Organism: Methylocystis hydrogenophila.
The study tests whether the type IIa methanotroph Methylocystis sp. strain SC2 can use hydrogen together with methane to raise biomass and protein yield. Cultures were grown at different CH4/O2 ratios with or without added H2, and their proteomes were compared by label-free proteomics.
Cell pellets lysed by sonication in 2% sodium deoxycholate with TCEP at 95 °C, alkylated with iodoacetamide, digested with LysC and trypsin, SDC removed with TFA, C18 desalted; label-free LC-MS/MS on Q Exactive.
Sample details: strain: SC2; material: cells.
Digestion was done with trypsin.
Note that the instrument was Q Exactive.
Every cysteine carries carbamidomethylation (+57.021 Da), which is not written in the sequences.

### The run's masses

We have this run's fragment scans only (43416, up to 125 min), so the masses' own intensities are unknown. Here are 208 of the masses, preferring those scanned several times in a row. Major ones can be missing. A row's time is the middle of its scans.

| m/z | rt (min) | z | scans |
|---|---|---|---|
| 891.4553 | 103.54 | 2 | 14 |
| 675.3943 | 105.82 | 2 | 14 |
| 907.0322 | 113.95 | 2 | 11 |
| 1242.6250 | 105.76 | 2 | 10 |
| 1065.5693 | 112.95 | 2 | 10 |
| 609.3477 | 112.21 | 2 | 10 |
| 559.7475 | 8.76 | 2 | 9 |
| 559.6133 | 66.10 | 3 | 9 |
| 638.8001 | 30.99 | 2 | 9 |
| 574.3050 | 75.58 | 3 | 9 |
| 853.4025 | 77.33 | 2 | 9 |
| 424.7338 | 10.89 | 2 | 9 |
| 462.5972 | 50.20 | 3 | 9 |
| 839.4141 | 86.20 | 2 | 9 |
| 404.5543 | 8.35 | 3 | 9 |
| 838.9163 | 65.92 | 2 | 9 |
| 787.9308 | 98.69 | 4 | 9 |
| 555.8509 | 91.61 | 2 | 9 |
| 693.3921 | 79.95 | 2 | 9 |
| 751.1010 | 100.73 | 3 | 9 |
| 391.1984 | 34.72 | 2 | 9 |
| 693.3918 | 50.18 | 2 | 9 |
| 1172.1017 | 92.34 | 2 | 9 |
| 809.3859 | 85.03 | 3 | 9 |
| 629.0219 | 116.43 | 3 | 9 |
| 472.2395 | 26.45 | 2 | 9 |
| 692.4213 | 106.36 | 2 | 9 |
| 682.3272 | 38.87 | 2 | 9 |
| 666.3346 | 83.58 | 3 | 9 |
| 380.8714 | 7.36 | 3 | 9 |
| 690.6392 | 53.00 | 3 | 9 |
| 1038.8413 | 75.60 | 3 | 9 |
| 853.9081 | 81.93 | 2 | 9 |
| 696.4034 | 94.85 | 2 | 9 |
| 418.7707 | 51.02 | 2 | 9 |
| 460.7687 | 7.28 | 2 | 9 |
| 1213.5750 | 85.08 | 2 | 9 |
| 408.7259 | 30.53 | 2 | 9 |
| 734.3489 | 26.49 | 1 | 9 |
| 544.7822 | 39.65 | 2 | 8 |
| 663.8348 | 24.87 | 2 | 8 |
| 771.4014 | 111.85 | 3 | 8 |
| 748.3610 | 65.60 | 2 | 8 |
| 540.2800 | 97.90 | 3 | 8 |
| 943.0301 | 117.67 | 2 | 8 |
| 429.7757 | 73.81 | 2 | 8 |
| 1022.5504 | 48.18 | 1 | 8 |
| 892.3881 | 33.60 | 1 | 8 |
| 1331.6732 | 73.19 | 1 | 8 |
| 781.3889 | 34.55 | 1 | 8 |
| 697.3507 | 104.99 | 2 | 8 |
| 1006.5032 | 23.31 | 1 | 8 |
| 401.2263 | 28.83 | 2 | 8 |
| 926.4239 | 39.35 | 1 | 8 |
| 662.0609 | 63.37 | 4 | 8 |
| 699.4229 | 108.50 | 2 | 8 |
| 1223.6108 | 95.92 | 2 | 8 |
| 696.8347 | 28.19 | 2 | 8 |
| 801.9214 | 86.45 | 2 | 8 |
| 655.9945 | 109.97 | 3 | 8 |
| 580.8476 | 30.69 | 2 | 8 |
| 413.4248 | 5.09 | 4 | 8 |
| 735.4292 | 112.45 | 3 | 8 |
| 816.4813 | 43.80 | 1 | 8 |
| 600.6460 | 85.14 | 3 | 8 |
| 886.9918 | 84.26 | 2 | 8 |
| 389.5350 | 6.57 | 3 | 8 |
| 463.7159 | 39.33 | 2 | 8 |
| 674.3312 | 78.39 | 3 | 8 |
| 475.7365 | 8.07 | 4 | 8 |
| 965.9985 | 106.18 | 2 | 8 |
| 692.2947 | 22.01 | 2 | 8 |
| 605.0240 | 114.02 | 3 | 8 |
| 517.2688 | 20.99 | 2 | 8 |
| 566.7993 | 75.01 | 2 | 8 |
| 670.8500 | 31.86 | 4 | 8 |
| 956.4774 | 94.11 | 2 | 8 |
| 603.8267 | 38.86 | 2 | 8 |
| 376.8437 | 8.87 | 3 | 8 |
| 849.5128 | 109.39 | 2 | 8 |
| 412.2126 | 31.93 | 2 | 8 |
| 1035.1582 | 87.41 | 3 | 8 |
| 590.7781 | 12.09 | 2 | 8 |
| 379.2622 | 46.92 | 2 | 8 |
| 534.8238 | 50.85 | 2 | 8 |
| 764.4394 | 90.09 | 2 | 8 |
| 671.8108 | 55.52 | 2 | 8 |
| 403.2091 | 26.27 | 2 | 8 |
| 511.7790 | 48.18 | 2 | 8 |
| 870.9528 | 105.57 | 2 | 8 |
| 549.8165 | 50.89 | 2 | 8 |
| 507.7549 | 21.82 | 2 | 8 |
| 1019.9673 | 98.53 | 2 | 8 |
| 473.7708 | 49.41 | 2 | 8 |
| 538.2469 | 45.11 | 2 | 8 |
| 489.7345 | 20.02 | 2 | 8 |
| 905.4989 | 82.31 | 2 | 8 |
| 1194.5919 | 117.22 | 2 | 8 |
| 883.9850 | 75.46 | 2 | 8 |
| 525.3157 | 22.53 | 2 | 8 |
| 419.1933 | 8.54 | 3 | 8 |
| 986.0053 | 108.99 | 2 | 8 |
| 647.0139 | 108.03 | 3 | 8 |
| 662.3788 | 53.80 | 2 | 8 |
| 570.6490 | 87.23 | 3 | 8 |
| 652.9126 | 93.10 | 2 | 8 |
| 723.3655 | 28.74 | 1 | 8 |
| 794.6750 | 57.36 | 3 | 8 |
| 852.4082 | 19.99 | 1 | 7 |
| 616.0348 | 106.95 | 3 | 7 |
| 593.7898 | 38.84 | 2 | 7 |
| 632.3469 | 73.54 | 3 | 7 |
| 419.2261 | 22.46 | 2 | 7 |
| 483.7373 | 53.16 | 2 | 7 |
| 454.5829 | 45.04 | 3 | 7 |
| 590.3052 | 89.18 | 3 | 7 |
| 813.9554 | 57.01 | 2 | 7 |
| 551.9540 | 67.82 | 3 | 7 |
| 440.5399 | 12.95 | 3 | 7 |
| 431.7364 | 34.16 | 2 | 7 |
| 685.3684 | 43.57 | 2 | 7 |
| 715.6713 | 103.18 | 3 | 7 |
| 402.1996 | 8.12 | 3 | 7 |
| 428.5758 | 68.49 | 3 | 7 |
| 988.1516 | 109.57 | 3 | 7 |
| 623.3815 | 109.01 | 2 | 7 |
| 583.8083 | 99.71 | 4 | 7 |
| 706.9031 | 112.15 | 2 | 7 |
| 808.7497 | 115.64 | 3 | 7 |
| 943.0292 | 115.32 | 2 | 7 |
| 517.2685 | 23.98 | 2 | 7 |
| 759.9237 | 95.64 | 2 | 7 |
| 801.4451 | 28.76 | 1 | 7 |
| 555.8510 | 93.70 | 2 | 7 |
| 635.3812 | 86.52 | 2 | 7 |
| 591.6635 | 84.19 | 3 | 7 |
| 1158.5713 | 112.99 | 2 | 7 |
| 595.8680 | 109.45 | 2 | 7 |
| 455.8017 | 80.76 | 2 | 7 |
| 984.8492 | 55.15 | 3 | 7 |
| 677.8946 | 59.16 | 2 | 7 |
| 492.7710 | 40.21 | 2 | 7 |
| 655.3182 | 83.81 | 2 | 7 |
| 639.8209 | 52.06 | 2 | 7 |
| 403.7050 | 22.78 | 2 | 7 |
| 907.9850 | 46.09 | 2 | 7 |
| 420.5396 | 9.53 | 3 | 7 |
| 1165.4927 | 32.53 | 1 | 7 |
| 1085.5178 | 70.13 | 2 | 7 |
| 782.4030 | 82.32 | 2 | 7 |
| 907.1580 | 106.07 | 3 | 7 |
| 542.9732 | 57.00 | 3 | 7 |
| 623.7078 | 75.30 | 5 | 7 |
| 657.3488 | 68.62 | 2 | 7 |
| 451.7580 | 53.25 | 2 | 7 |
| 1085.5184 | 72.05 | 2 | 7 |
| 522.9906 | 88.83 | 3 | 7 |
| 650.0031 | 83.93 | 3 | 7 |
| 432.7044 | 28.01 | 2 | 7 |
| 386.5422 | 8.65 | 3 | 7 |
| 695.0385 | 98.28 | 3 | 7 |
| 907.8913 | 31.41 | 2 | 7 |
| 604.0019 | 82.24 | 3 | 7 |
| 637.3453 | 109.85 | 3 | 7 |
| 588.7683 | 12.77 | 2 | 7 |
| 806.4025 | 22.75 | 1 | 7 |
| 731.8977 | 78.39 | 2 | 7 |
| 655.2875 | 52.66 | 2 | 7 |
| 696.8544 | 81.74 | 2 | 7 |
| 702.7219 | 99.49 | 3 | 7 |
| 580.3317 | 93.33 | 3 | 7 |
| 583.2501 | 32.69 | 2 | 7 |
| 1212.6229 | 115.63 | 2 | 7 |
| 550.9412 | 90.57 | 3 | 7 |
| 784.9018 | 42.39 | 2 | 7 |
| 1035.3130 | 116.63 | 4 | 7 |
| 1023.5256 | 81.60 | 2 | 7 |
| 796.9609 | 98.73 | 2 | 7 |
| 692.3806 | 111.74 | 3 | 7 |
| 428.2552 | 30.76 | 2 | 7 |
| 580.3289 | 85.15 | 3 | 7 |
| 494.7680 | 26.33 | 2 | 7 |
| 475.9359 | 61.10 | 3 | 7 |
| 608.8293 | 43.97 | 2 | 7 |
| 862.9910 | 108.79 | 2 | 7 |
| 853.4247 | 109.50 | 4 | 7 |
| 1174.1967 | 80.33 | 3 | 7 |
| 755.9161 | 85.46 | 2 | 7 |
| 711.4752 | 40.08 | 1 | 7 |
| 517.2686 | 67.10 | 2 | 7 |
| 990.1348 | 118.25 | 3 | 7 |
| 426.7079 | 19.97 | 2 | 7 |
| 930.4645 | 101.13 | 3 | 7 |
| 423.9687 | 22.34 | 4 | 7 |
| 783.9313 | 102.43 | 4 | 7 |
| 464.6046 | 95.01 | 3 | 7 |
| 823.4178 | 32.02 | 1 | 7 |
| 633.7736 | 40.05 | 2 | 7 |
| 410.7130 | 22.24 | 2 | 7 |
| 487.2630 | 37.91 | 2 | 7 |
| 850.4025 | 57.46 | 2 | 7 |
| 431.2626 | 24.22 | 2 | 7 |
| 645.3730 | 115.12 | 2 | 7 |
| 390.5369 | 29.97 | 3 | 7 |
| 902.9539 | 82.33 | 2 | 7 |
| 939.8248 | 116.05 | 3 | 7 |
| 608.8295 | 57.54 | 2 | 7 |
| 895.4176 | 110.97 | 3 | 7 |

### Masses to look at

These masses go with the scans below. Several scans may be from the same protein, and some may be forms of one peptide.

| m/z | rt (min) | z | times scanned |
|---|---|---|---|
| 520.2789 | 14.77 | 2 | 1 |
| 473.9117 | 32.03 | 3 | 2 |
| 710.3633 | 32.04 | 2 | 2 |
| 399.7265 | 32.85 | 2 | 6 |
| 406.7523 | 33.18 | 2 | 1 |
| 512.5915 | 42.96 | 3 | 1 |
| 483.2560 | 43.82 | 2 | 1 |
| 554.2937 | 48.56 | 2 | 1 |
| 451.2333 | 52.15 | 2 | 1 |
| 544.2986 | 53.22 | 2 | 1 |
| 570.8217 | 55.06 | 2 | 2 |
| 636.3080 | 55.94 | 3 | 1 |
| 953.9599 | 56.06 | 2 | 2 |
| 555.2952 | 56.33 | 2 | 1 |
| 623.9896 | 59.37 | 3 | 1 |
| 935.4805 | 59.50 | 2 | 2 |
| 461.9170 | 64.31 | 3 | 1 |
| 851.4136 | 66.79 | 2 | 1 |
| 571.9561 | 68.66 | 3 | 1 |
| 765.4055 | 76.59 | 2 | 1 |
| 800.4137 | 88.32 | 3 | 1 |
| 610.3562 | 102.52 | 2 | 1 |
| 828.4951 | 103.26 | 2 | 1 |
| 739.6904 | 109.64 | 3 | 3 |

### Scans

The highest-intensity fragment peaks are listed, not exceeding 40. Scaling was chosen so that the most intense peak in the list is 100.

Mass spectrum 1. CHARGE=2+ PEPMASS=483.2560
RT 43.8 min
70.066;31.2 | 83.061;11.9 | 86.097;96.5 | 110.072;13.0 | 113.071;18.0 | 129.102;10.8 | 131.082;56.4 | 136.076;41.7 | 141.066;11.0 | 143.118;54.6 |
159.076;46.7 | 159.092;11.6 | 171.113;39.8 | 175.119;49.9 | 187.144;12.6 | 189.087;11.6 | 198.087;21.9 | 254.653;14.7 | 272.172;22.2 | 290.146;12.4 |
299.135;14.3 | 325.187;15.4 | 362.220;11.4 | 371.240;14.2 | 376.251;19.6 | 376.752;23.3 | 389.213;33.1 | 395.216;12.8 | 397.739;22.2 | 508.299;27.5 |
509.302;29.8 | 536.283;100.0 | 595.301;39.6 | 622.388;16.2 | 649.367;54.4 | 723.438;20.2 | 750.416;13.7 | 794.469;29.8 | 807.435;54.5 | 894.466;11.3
Putative IDs: {"ASGTLFVDR": "very strong"}
Ion assignments:
mz,ion
86.097,Imm-L/I
131.082,a_2
141.066,b_2-H2O
159.076,b_2
175.119,y_1
198.087,b_3-H2O
290.146,y_2
299.135,b_4-H2O
325.187,y_5++
389.213,y_3
395.216,y_7-H2O++
536.283,y_4
649.367,y_5
750.416,y_6
807.435,y_7
894.466,y_8

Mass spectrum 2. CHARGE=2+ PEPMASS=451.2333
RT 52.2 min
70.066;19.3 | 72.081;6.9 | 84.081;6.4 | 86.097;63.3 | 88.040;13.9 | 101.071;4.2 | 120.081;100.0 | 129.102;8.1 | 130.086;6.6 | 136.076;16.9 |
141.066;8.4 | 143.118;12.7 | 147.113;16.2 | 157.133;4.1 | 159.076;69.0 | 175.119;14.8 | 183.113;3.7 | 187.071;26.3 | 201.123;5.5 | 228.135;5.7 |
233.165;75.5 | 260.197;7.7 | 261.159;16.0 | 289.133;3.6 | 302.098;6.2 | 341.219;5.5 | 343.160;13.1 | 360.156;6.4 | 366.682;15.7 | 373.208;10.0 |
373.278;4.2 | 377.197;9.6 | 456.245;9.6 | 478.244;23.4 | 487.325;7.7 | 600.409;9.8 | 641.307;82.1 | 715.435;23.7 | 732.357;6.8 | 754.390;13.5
Putative IDs: {"FLYTAMR": "very strong"}
Ion assignments:
mz,ion
86.097,Imm-L/I
120.081,Imm-F
136.076,Imm-Y
175.119,y_1
233.165,a_2
261.159,b_2
289.133,y_2-NH3
377.197,y_3
478.244,y_4
641.307,y_5
754.390,y_6
Probably co-isolated: DADINLIK, charge 2, m/z 451.25; its peaks: y_1 147.113, b_2 187.071, y_2 260.197, b_3 302.098, y_3 373.278, y_4 487.325, y_5 600.409, y_6 715.435

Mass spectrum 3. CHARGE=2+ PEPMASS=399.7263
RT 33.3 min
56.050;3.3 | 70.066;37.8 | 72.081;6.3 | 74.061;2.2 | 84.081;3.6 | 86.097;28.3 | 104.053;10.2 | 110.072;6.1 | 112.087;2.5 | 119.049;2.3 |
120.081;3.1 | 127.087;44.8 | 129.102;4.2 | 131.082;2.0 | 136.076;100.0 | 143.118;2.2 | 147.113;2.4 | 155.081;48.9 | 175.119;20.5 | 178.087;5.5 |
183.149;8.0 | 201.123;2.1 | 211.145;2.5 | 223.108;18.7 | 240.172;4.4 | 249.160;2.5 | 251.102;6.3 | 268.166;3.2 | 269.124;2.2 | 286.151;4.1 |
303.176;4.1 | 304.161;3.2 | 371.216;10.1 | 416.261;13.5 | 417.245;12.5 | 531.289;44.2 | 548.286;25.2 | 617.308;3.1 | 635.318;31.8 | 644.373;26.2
Putative IDs: {"GPIDIQR": "very strong"}
Ion assignments:
mz,ion
70.066,Imm-P
86.097,Imm-L/I
112.087,Imm-R-NH3
127.087,a_2
155.081,b_2
175.119,y_1
183.149,internal PI-CO
211.145,internal PI
240.172,a_3
268.166,b_3
286.151,y_2-NH3
303.176,y_2
371.216,y_6++
416.261,y_3
531.289,y_4
644.373,y_5

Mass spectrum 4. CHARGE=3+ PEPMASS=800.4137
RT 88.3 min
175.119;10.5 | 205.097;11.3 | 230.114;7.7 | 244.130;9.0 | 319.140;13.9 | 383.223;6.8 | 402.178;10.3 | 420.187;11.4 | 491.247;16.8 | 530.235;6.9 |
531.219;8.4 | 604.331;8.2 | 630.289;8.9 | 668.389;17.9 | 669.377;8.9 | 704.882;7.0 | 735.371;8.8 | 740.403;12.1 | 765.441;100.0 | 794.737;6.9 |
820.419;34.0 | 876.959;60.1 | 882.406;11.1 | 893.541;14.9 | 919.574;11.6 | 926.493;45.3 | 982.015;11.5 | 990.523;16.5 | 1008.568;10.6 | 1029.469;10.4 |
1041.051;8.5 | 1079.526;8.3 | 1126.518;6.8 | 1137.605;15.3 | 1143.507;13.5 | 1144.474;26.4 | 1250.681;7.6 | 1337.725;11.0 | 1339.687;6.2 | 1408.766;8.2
Putative IDs: {"FGNTQVLCAASLEDKPPPWLR": "very strong"}
Ion assignments:
mz,ion
175.119,y_1
205.097,b_2
230.114,internal TQ
244.130,internal DK
319.140,b_3
383.223,y_6++
402.178,b_4-H2O
420.187,b_4
530.235,b_5-H2O
531.219,b_5-NH3
630.289,b_6-NH3
668.389,y_5
704.882,y_12++
740.403,y_13++
765.441,y_6
794.737,precursor-NH3+++
820.419,y_14++
876.959,y_15++
893.541,y_7
926.493,y_16++
982.015,y_17-NH3++
990.523,y_17++
1008.568,y_8
1041.051,y_18++
1137.605,y_9
1250.681,y_10
1337.725,y_11
1408.766,y_12

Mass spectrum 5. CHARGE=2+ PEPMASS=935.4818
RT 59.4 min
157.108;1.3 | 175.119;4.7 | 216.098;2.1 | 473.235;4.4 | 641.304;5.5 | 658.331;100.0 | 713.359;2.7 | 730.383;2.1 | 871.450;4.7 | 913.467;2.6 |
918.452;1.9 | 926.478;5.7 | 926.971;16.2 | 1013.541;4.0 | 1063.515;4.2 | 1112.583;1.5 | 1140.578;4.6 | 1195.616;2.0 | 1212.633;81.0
Putative IDs: {"RSWLDPGTQVPVGSTNR": "strong"}
Ion assignments:
mz,ion
157.108,y_1-H2O
175.119,y_1
216.098,internal TN
641.304,b_5-NH3
658.331,b_5
713.359,y_7-NH3
730.383,y_7
926.478,precursor-H2O++
926.971,precursor-NH3++
1112.583,a_10
1140.578,b_10
1195.616,y_12-NH3
1212.633,y_12

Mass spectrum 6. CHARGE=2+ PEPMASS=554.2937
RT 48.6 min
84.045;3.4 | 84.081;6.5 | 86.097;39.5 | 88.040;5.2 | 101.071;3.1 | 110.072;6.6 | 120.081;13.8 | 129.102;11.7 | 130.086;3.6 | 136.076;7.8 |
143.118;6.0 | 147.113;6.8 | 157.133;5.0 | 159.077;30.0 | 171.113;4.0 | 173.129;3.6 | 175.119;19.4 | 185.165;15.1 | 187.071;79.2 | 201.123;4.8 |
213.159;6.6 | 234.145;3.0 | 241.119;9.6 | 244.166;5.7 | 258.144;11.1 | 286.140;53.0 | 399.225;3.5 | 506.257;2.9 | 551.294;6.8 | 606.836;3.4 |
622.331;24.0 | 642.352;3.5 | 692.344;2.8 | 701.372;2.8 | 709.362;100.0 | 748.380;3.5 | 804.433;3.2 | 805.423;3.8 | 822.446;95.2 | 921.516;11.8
Putative IDs: {"DAVLSANYVR": "very strong"}
Ion assignments:
mz,ion
86.097,Imm-L/I
88.040,a_1
136.076,Imm-Y
143.118,internal AV-CO
159.077,a_2
171.113,internal AV
173.129,internal LS-CO
175.119,y_1
185.165,internal VL-CO
187.071,b_2
201.123,internal LS
213.159,internal VL
258.144,a_3
286.140,b_3
399.225,b_4
551.294,y_4
622.331,y_5
709.362,y_6
804.433,y_7-H2O
805.423,y_7-NH3
822.446,y_7
921.516,y_8

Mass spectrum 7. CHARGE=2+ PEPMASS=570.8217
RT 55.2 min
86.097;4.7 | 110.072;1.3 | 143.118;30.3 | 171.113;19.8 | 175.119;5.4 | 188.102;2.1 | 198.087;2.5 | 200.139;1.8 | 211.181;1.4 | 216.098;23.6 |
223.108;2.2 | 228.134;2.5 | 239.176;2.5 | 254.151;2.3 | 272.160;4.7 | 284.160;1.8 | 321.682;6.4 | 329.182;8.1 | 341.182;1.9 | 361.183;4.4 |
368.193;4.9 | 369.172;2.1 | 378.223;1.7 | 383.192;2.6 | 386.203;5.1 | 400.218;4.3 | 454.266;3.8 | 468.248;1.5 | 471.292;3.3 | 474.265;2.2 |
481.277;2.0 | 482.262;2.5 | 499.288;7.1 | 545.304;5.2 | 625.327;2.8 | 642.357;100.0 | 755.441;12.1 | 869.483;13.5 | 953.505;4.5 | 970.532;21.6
Putative IDs: {"AVTNLPALGER": "very strong"}
Ion assignments:
mz,ion
86.097,Imm-L/I
143.118,a_2
171.113,b_2
175.119,y_1
188.102,internal TN-CO
198.087,internal TN-H2O
200.139,internal NL-CO
216.098,internal TN
228.134,internal NL
254.151,b_3-H2O
272.160,b_3
321.682,y_6++
329.182,internal TNL
361.183,y_3
368.193,b_4-H2O
369.172,b_4-NH3
378.223,y_7++
386.203,b_4
468.248,internal PALGE
471.292,a_5
474.265,y_4
481.277,b_5-H2O
482.262,b_5-NH3
499.288,b_5
545.304,y_5
625.327,y_6-NH3
642.357,y_6
755.441,y_7
869.483,y_8
953.505,y_9-NH3
970.532,y_9

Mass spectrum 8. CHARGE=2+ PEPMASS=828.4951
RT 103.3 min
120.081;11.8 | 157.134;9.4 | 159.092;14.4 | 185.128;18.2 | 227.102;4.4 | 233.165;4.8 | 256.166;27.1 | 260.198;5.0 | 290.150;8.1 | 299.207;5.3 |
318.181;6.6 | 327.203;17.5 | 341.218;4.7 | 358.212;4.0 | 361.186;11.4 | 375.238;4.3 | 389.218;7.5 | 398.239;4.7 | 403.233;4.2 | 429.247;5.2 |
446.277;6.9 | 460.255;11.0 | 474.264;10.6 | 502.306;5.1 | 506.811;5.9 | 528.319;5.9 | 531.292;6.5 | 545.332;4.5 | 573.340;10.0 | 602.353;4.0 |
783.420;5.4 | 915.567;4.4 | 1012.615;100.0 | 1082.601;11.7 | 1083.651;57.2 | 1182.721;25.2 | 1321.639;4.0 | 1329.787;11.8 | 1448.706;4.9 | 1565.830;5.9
Putative IDs: {"ALAAFVAPGGTLLVISR": "very strong"}
Ion assignments:
mz,ion
120.081,Imm-F
157.134,a_2
185.128,b_2
256.166,b_3
290.150,internal AAF
299.207,a_4
318.181,internal AFV
327.203,b_4
358.212,y_3-NH3
375.238,y_3
389.218,internal AAFV
403.233,internal LAAF
506.811,y_10++
573.340,b_6
915.567,y_9
1012.615,y_10
1083.651,y_11
1182.721,y_12
1329.787,y_13

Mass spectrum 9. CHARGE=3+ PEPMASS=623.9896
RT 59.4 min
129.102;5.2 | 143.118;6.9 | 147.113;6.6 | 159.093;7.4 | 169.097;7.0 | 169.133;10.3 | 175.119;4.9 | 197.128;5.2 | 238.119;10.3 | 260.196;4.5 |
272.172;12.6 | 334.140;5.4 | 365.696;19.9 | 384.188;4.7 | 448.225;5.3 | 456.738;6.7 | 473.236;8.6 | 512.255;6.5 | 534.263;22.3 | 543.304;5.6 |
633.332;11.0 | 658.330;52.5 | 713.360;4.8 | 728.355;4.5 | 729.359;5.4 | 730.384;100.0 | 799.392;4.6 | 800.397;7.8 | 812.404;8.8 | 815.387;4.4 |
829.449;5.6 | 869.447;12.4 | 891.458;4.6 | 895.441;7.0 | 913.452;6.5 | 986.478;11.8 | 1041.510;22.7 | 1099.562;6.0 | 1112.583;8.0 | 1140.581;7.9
Same neutral mass as scan 5, in a different charge state and at about the same time. Shared peaks include scan 5's b_5, b_10, y_1 and y_7.
Putative IDs: {"RSWLDPGTQVPVGSTNR": "very strong"}
Ion assignments:
mz,ion
159.093,Imm-W
169.133,internal VP-CO
175.119,y_1
197.128,internal VP
365.696,y_7++
384.188,internal PGTQ
448.225,b_8-H2O++
512.255,b_9-H2O++
534.263,y_5
543.304,b_4
633.332,y_6
658.330,b_5
713.360,y_7-NH3
730.384,y_7
812.404,b_7
829.449,y_8
895.441,b_8-H2O
913.452,b_8
1041.510,b_9
1112.583,a_10
1140.581,b_10

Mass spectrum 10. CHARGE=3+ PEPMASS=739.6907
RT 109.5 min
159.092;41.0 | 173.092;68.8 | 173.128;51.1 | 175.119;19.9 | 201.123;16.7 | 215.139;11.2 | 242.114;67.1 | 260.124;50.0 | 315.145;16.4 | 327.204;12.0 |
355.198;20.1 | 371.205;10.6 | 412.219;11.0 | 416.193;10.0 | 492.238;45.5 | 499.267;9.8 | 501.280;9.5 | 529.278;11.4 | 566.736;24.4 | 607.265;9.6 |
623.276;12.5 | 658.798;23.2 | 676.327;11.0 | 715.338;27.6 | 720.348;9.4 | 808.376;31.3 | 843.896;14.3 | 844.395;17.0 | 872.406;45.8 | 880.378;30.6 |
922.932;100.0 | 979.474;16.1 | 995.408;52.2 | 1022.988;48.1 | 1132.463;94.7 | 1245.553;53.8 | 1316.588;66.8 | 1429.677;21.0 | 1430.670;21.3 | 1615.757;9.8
Putative IDs: {"TASITGAWLALHDCLDWMR": "very strong"}
Ion assignments:
mz,ion
159.092,Imm-W
173.092,b_2
173.128,internal SI-CO
175.119,y_1
201.123,internal SI
215.139,internal IT
242.114,b_3-H2O
260.124,b_3
315.145,internal GAW
355.198,b_4-H2O
371.205,internal AWL
416.193,internal TGAW
492.238,y_3
566.736,y_8++
607.265,y_4
623.276,y_9++
658.798,y_10++
715.338,y_11++
720.348,y_5
808.376,y_12++
843.896,y_13++
844.395,y_13++ isotope
872.406,y_14++
880.378,y_6
922.932,y_15++
979.474,y_16++
995.408,y_7
1022.988,y_17++
1132.463,y_8
1245.553,y_9
1316.588,y_10
1429.677,y_11
1430.670,y_11 isotope
1615.757,y_12

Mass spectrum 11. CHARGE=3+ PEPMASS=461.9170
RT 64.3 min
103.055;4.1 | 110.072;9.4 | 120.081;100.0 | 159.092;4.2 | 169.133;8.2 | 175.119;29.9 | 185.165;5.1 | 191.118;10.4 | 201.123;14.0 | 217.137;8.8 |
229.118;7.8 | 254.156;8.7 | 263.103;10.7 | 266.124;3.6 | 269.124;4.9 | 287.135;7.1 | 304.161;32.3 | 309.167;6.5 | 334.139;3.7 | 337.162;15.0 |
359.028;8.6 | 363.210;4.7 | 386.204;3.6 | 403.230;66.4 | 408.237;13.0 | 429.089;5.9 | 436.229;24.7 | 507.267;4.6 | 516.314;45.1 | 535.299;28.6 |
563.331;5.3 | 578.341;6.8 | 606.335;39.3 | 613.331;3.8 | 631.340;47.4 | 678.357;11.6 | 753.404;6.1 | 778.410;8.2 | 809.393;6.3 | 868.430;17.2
Putative IDs: {"AGAHVVAFDLVER": "very strong"}
Ion assignments:
mz,ion
110.072,Imm-H
120.081,Imm-F
175.119,y_1
201.123,internal DL-CO
229.118,internal DL
263.103,internal FD
266.124,internal GAH
287.135,y_2-NH3
304.161,y_2
309.167,a_4
334.139,internal AFD
337.162,b_4
386.204,y_3-NH3
403.230,y_3
408.237,a_5
436.229,b_5
516.314,y_4
535.299,b_6
578.341,a_7
606.335,b_7
613.331,y_5-H2O
631.340,y_5
753.404,b_8
778.410,y_6
868.430,b_9

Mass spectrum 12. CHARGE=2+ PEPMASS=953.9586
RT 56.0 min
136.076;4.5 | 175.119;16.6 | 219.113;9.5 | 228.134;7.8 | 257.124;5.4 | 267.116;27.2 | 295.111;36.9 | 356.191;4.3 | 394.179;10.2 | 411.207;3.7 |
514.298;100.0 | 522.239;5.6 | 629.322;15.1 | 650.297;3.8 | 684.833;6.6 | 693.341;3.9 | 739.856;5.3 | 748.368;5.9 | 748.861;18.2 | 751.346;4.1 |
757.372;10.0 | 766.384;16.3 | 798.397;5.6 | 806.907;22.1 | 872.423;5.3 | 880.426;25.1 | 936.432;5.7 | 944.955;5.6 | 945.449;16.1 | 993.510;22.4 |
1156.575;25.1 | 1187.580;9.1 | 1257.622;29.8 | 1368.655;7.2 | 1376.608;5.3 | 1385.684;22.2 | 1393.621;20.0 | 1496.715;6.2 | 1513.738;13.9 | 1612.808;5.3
Putative IDs: {"YMVQQTYLNHDPIER": "very strong"}
Ion assignments:
mz,ion
136.076,Imm-Y
175.119,y_1
228.134,internal VQ
257.124,internal QQ
267.116,a_2
295.111,b_2
356.191,internal VQQ
394.179,b_3
514.298,y_4
522.239,b_4
629.322,y_5
650.297,b_5
684.833,y_11-NH3++
693.341,y_11++
748.368,y_6-H2O
748.861,y_12-NH3++
751.346,b_6
757.372,y_12++
766.384,y_6
798.397,y_13-NH3++
806.907,y_13++
872.423,y_14++
880.426,y_7
944.955,precursor-H2O++
945.449,precursor-NH3++
993.510,y_8
1156.575,y_9
1257.622,y_10
1368.655,y_11-NH3
1385.684,y_11
1393.621,b_11
1496.715,y_12-NH3
1513.738,y_12
1612.808,y_13

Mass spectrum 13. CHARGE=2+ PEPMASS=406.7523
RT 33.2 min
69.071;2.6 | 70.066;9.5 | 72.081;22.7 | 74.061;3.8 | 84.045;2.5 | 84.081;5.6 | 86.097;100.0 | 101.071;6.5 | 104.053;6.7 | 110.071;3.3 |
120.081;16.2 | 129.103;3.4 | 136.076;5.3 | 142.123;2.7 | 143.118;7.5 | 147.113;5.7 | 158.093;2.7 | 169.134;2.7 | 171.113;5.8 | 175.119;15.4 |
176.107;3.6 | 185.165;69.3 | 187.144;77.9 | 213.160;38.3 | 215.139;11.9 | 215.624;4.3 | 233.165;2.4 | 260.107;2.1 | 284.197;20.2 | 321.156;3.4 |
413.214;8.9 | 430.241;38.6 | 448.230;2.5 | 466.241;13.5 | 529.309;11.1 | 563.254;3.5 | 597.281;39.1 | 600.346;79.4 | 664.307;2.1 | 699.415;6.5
Putative IDs: {"IVAVPSAR": "very strong"}
Ion assignments:
mz,ion
70.066,Imm-P
72.081,Imm-V
86.097,Imm-L/I
143.118,internal VA-CO
158.093,y_1-NH3
171.113,internal VA
175.119,y_1
185.165,a_2
213.160,b_2
215.624,y_4++
284.197,b_3
413.214,y_4-NH3
430.241,y_4
529.309,y_5
600.346,y_6
699.415,y_7

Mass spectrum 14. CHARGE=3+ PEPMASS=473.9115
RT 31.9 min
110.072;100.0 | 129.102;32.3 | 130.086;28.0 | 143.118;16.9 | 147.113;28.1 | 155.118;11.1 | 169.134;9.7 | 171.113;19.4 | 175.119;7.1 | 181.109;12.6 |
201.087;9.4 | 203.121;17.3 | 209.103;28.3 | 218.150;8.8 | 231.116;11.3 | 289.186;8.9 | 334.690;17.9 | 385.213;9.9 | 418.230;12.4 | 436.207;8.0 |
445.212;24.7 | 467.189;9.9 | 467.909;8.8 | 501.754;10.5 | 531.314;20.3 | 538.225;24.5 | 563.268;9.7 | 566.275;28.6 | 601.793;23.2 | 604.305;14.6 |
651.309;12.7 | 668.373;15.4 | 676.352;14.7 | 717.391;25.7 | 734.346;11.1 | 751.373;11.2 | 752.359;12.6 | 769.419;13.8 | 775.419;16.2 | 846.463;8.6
Putative IDs: {"HAEEALTHLEAAK": "very strong"}
Ion assignments:
mz,ion
110.072,Imm-H
129.102,y_1-H2O
130.086,y_1-NH3
147.113,y_1
181.109,a_2
201.087,internal AE
209.103,b_2
218.150,y_2
289.186,y_3
334.690,y_6++
385.213,y_7++
418.230,y_4
436.207,b_8-H2O++
445.212,b_8++
467.189,b_4
467.909,precursor-H2O+++
501.754,b_9++
531.314,y_5
538.225,b_5
566.275,b_10++
601.793,b_11++
651.309,b_6
668.373,y_6
734.346,b_7-H2O
752.359,b_7
769.419,y_7

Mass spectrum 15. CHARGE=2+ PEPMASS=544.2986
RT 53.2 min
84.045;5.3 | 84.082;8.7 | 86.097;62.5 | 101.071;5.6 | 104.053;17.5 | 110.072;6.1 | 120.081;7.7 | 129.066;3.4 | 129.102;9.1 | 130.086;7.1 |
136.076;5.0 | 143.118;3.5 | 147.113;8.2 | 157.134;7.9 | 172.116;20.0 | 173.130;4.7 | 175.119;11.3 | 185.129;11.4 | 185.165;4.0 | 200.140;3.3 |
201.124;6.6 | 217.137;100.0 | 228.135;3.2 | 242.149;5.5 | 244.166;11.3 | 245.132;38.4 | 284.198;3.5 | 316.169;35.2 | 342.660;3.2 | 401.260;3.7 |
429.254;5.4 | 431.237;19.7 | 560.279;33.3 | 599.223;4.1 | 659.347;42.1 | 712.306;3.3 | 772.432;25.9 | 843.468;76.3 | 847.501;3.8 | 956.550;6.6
Putative IDs: {"MIALVEGAQR": "very strong"}
Ion assignments:
mz,ion
84.045,Imm-E-H2O
86.097,Imm-L/I
101.071,Imm-Q
104.053,Imm-M
129.066,internal GA
157.134,internal IA-CO
175.119,y_1
185.129,internal IA
217.137,a_2
245.132,b_2
284.198,internal ALV
316.169,b_3
401.260,a_4
429.254,b_4
431.237,y_4
560.279,y_5
659.347,y_6
772.432,y_7
843.468,y_8
956.550,y_9

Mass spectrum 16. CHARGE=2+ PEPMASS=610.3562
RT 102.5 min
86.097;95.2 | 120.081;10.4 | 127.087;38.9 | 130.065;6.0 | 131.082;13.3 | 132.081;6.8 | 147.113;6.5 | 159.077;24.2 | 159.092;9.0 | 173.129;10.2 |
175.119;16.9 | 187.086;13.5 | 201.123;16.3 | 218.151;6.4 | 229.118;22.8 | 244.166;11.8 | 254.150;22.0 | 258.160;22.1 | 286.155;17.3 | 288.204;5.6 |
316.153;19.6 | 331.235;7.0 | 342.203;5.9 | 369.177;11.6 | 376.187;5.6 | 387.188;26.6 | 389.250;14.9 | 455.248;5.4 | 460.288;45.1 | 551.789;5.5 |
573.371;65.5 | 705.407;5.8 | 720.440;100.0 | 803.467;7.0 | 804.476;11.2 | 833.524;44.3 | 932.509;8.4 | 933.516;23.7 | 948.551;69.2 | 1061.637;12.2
Putative IDs: {"ASLDLFIATLR": "very strong"}
Ion assignments:
mz,ion
86.097,Imm-L/I
120.081,Imm-F
131.082,a_2
159.077,b_2
173.129,internal SL-CO
175.119,y_1
201.123,internal SL
229.118,internal LD
244.166,a_3
254.150,b_3-H2O
288.204,y_2
316.153,internal SLD
342.203,internal LDL
369.177,b_4-H2O
376.187,internal DLF
387.188,b_4
389.250,y_3
460.288,y_4
573.371,y_5
720.440,y_6
833.524,y_7
932.509,b_9
948.551,y_8
1061.637,y_9

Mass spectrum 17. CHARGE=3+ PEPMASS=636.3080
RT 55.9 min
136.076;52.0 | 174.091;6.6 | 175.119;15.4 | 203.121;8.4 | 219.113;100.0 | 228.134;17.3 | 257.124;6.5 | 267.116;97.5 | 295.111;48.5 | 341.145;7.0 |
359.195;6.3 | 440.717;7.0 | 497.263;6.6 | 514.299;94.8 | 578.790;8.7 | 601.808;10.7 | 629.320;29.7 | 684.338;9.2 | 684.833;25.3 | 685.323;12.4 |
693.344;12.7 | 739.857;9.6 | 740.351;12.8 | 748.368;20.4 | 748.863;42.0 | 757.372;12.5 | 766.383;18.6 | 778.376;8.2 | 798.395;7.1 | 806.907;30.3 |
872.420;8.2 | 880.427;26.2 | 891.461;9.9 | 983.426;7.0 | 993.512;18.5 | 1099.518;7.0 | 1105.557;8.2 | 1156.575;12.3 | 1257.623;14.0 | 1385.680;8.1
Same neutral mass as scan 12, at another charge and at about the same time. The peaks in common include scan 12's y_8, y_9, y_10, y_11, y_11++, y_12++, y_13++ and y_14++.
Putative IDs: {"YMVQQTYLNHDPIER": "very strong"}
Ion assignments:
mz,ion
136.076,Imm-Y
175.119,y_1
228.134,internal VQ
257.124,internal QQ
267.116,a_2
295.111,b_2
440.717,y_7++
497.263,y_8++
514.299,y_4
578.790,y_9++
629.320,y_5
684.338,y_11-H2O++
684.833,y_11-NH3++
693.344,y_11++
748.368,y_6-H2O
748.863,y_12-NH3++
757.372,y_12++
766.383,y_6
798.395,y_13-NH3++
806.907,y_13++
872.420,y_14++
880.427,y_7
993.512,y_8
1156.575,y_9
1257.623,y_10
1385.680,y_11

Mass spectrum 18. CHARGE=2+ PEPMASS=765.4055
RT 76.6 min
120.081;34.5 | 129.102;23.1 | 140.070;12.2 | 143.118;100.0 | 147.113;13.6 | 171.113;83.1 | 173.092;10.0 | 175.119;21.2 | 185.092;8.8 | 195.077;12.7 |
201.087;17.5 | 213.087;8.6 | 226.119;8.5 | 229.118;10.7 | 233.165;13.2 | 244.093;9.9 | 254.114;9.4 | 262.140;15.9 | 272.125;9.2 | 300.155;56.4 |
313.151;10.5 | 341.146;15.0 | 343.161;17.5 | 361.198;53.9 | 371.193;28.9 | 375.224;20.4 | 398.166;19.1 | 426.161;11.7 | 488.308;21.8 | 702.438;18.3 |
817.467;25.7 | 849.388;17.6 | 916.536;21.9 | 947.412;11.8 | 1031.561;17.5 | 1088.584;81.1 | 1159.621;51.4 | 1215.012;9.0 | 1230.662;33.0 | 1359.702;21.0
Putative IDs: {"AVEAAGDVDTLLLDK": "very strong"}
Ion assignments:
mz,ion
129.102,y_1-H2O
143.118,a_2
147.113,y_1
171.113,b_2
173.092,internal EA-CO
201.087,internal EA
229.118,internal VE
244.093,internal AGD
254.114,internal EAA-H2O
262.140,y_2
272.125,internal EAA
300.155,b_3
343.161,internal AGDV
371.193,b_4
375.224,y_3
488.308,y_4
702.438,y_6
817.467,y_7
916.536,y_8
1031.561,y_9
1088.584,y_10
1159.621,y_11
1230.662,y_12
1359.702,y_13

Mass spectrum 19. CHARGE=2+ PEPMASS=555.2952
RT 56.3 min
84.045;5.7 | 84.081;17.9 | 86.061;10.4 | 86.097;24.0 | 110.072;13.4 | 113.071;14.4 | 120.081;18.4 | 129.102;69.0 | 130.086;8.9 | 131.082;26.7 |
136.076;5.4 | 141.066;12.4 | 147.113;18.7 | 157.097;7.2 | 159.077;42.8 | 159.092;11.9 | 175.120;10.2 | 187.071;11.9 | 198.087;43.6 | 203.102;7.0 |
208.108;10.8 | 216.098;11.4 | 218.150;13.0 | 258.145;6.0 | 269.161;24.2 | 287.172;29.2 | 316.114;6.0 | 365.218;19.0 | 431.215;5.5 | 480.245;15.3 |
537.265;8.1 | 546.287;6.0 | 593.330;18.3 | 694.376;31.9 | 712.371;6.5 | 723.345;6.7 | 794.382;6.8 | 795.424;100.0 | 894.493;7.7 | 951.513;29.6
Putative IDs: {"GTGVTTLDFAK": "very strong"}
Ion assignments:
mz,ion
84.081,Imm-K-NH3
86.097,Imm-L/I
120.081,Imm-F
129.102,y_1-H2O
130.086,y_1-NH3
131.082,a_2
141.066,b_2-H2O
147.113,y_1
157.097,internal GV
159.077,b_2
198.087,b_3-H2O
203.102,internal TT
216.098,b_3
218.150,y_2
258.145,internal TGV
365.218,y_3
431.215,internal TTLD
480.245,y_4
546.287,precursor-H2O++
593.330,y_5
694.376,y_6
795.424,y_7
894.493,y_8
951.513,y_9

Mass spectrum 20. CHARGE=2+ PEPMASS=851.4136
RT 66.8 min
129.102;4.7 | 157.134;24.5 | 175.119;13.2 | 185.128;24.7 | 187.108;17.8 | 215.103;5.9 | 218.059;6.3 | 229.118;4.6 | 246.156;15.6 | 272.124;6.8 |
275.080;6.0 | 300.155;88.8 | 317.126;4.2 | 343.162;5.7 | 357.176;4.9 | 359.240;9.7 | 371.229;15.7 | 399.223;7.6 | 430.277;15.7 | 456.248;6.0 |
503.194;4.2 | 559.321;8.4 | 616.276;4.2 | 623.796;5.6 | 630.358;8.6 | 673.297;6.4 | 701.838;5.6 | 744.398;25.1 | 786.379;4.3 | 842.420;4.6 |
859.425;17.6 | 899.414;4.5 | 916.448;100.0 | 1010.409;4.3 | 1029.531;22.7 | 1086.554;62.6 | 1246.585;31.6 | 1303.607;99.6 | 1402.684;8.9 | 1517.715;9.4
Putative IDs: {"ALDVGCGLGDNAEALAR": "very strong"}
Ion assignments:
mz,ion
157.134,a_2
175.119,y_1
185.128,b_2
187.108,internal DV-CO
215.103,internal DV
218.059,internal GC
229.118,internal LD
246.156,y_2
272.124,internal DVG
275.080,internal GCG
300.155,b_3
317.126,internal VGC
343.162,internal GLGD
359.240,y_3
371.229,a_4
399.223,b_4
430.277,y_4
456.248,b_5
559.321,y_5
616.276,b_6
623.796,y_12++
630.358,y_6
673.297,b_7
701.838,y_14++
744.398,y_7
786.379,b_8
859.425,y_8
899.414,y_9-NH3
916.448,y_9
1029.531,y_10
1086.554,y_11
1246.585,y_12
1303.607,y_13
1402.684,y_14
1517.715,y_15

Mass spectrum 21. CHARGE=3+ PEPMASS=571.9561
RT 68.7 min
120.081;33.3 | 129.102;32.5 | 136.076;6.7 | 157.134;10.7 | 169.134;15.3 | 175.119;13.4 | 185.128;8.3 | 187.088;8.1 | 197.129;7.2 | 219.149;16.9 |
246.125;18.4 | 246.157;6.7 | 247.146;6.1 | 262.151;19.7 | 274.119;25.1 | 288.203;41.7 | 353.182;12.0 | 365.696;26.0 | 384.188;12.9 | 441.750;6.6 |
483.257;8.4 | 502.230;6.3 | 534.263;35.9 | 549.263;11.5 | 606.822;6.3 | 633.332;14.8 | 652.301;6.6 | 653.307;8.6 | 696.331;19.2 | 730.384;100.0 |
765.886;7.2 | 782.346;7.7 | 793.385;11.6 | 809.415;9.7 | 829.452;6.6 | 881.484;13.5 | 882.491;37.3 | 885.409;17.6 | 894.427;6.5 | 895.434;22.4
Compared with scan 9, this peptide measures about 156.10 Da lighter. Shared peaks include that scan's y_1, y_5, y_6, y_7, y_7++ and y_8. Moved by the same mass: that scan's b_5 to 502.230 (b_4 here), b_9 to 885.409 (b_8 here).
Putative IDs: {"SWLDPGTQVPVGSTNR": "strong"}
Ion assignments:
mz,ion
175.119,y_1
246.125,a_2
274.119,b_2
365.696,y_7++
384.188,internal PGTQ
483.257,internal PGTQV
502.230,b_4
534.263,y_5
606.822,y_12++
633.332,y_6
730.384,y_7
829.452,y_8
885.409,b_8

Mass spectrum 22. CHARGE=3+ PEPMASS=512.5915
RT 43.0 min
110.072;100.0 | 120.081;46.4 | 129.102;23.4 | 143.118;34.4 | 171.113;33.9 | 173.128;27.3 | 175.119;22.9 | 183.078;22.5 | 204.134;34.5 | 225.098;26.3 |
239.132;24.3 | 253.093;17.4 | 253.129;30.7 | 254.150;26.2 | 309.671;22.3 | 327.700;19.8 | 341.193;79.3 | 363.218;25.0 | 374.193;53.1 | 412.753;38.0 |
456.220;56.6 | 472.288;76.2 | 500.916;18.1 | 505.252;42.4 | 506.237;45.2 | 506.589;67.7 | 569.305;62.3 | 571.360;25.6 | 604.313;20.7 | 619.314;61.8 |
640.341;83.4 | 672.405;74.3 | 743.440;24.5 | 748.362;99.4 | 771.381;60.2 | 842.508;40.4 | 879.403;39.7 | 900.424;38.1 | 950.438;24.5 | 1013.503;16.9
Putative IDs: unidentified

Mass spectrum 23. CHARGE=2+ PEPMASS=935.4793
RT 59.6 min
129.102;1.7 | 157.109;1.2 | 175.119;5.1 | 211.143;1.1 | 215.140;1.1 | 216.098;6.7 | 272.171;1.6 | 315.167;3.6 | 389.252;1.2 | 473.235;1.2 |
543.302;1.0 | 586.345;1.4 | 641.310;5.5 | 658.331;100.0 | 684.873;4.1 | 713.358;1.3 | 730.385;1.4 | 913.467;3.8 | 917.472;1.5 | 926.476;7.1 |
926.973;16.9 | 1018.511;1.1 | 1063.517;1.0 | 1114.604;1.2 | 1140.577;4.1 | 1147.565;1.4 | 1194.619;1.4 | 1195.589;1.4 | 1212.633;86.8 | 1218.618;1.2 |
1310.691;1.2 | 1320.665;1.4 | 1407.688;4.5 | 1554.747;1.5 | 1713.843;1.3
Same neutral mass as scan 9, at another charge and at about the same time. Shared peaks include scan 9's b_4, b_5, b_8, b_10, y_1 and y_7.
Putative IDs: {"RSWLDPGTQVPVGSTNR": "strong"}
Ion assignments:
mz,ion
157.109,y_1-H2O
175.119,y_1
216.098,internal TN
543.302,b_4
641.310,b_5-NH3
658.331,b_5
713.358,y_7-NH3
730.385,y_7
913.467,b_8
926.476,precursor-H2O++
926.973,precursor-NH3++
1140.577,b_10
1194.619,y_12-H2O
1195.589,y_12-NH3
1212.633,y_12
1713.843,y_16

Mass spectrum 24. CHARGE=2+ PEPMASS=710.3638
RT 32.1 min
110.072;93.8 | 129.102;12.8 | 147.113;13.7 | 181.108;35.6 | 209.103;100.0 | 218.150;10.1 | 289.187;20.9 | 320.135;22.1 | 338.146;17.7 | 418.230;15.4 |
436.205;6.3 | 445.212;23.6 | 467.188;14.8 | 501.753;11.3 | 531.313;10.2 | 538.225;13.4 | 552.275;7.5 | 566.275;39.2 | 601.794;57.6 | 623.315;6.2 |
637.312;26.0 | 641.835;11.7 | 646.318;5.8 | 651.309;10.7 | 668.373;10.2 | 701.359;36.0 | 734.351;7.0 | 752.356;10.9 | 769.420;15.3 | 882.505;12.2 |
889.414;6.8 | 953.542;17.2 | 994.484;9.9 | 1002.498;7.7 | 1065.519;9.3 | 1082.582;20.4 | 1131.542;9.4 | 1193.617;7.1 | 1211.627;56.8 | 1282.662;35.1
Same neutral mass as scan 14, in a different charge state and at about the same time. The peaks in common include scan 14's b_11++, y_1, y_2, y_3, y_4, y_5, y_6 and y_7.
Putative IDs: {"HAEEALTHLEAAK": "very strong"}
Ion assignments:
mz,ion
110.072,Imm-H
129.102,y_1-H2O
147.113,y_1
181.108,a_2
209.103,b_2
218.150,y_2
289.187,y_3
320.135,b_3-H2O
338.146,b_3
418.230,y_4
436.205,b_8-H2O++
445.212,b_8++
467.188,b_4
501.753,b_9++
531.313,y_5
538.225,b_5
566.275,b_10++
601.794,b_11++
623.315,a_6
637.312,b_12++
641.835,y_12++
651.309,b_6
668.373,y_6
701.359,precursor-H2O++
734.351,b_7-H2O
752.356,b_7
769.420,y_7
882.505,y_8
889.414,b_8
953.542,y_9
1002.498,b_9
1082.582,y_10
1131.542,b_10
1193.617,y_11-H2O
1211.627,y_11
1282.662,y_12

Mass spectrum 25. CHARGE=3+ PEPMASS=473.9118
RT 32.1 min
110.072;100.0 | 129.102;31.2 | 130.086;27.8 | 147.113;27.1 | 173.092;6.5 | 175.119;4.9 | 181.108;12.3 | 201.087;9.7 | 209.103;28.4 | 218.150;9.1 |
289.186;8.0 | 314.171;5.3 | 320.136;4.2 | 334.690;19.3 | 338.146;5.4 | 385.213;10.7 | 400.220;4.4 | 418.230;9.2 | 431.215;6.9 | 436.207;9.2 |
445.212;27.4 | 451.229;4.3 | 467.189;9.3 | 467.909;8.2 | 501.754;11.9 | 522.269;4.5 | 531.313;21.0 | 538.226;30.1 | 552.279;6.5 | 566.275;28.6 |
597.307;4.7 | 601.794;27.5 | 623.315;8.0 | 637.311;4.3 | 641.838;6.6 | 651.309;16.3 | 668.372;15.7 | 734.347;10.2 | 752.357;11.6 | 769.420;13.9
Same neutral mass as scan 24, in a different charge state and at about the same time. Shared peaks include scan 24's y_1, y_2, y_3, y_4, y_5, y_6, y_7 and y_12++.
Putative IDs: {"HAEEALTHLEAAK": "very strong"}
Ion assignments:
mz,ion
110.072,Imm-H
129.102,y_1-H2O
130.086,y_1-NH3
147.113,y_1
173.092,internal AE-CO
181.108,a_2
201.087,internal AE
209.103,b_2
218.150,y_2
289.186,y_3
314.171,internal EAL
320.136,b_3-H2O
334.690,y_6++
338.146,b_3
385.213,y_7++
400.220,y_4-H2O
418.230,y_4
436.207,b_8-H2O++
445.212,b_8++
451.229,internal HLEA
467.189,b_4
467.909,precursor-H2O+++
501.754,b_9++
531.313,y_5
538.226,b_5
566.275,b_10++
597.307,y_11-H2O++
601.794,b_11++
623.315,a_6
637.311,b_12++
641.838,y_12++
651.309,b_6
668.372,y_6
734.347,b_7-H2O
752.357,b_7
769.420,y_7

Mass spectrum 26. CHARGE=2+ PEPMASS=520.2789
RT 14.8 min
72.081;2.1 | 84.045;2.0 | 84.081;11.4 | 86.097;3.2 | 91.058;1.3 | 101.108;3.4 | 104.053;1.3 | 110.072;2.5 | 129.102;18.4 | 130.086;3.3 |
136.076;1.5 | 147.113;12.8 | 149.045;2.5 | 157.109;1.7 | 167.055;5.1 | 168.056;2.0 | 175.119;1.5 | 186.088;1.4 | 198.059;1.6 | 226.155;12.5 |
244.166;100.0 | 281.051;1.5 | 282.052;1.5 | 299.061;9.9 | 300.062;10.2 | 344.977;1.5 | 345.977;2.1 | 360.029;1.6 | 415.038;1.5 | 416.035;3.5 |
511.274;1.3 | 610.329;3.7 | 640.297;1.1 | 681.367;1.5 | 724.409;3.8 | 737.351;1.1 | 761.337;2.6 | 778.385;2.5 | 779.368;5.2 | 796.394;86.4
Putative IDs: {"RPGGIEADPK": "strong"}
Ion assignments:
mz,ion
84.045,Imm-E-H2O
84.081,Imm-K-NH3
86.097,Imm-L/I
101.108,Imm-K
129.102,y_1-H2O
130.086,y_1-NH3
147.113,y_1
226.155,y_2-H2O
244.166,y_2
511.274,precursor-H2O++
610.329,b_6
681.367,b_7
778.385,b_8-H2O
779.368,b_8-NH3
796.394,b_8

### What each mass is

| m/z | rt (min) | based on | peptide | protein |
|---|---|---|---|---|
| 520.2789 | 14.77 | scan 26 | RPGGIEADPK | Class I SAM-dependent methyltransferase (A0A3G8M4Q9) |
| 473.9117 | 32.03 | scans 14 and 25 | HAEEALTHLEAAK | Metal-binding protein SmbP (A0ABX6EGA7) |
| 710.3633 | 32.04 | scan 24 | HAEEALTHLEAAK | Metal-binding protein SmbP (A0ABX6EGA7) |
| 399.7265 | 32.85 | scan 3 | GPIDIQR | Uncharacterized protein (A0A3G8M6Z5) |
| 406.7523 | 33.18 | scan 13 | IVAVPSAR | ppa |
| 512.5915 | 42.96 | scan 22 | unknown | - |
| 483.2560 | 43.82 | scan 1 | ASGTLFVDR | ppa |
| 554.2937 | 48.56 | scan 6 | DAVLSANYVR | glycine dehydrogenase (aminomethyl-transferring) (A0ABX6EH87) |
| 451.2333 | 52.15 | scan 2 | FLYTAMR | ppa |
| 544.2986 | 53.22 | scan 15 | MIALVEGAQR | kdpB |
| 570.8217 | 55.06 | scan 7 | AVTNLPALGER | rph |
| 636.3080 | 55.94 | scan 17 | YMVQQTYLNHDPIER | Uncharacterized protein (A0A3G8M6Z5) |
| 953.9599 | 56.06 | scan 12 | YMVQQTYLNHDPIER | Uncharacterized protein (A0A3G8M6Z5) |
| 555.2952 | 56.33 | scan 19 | GTGVTTLDFAK | glycine dehydrogenase (aminomethyl-transferring) (A0ABX6EH87) |
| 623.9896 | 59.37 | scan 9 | RSWLDPGTQVPVGSTNR | Uncharacterized protein (A0A3G8M6Z5) |
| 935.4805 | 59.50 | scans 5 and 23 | RSWLDPGTQVPVGSTNR | Uncharacterized protein (A0A3G8M6Z5) |
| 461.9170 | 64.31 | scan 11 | AGAHVVAFDLVER | Class I SAM-dependent methyltransferase (A0A3G8M4Q9) |
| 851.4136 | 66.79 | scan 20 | ALDVGCGLGDNAEALAR | Class I SAM-dependent methyltransferase (A0A3G8M4Q9) |
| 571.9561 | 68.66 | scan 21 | SWLDPGTQVPVGSTNR | Uncharacterized protein (A0A3G8M6Z5) |
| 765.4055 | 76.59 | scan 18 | AVEAAGDVDTLLLDK | kdpB |
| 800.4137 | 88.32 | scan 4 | FGNTQVLCAASLEDKPPPWLR | rph |
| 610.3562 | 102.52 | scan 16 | ASLDLFIATLR | glycine dehydrogenase (aminomethyl-transferring) (A0ABX6EH87) |
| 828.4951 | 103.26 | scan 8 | ALAAFVAPGGTLLVISR | Class I SAM-dependent methyltransferase (A0A3G8M4Q9) |
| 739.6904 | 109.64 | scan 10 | TASITGAWLALHDCLDWMR | rph |

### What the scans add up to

- Scans 1, 2 and 13: 3 peptides of Inorganic pyrophosphatase (ppa, A0A3G8MAR8, Methylocystis rosea). These scans cover residues 36-51 and 106-113 of its 177 residues.
- Scans 3, 5, 9, 12, 17, 21 and 23: 4 peptides of Uncharacterized protein (EHO51_09580, A0A3G8M6Z5, Methylocystis rosea). These scans cover residues 40-78 of its 112 residues.
- Scans 4, 7 and 10: 3 peptides of Ribonuclease PH (rph, A0A3G8M427, Methylocystis rosea). These scans cover residues 32-52, 100-110 and 127-145 of its 237 residues.
- Scans 6, 16 and 19: 3 peptides of glycine dehydrogenase (aminomethyl-transferring) (F7D13_08910, A0ABX6EH87, Methylocystis rosea). These scans cover residues 377-386, 415-425 and 458-468 of its 514 residues.
- Scans 8, 11, 20 and 26: 4 peptides of Class I SAM-dependent methyltransferase (EHO51_04325, A0A3G8M4Q9, Methylocystis rosea). These scans cover residues 47-56, 100-129 and 184-200 of its 257 residues.
- Scans 15 and 18: 2 peptides of Potassium-transporting ATPase ATP-binding subunit (kdpB, A0A3G8M6N6, Methylocystis rosea). These scans cover residues 208-217 and 299-313 of its 682 residues.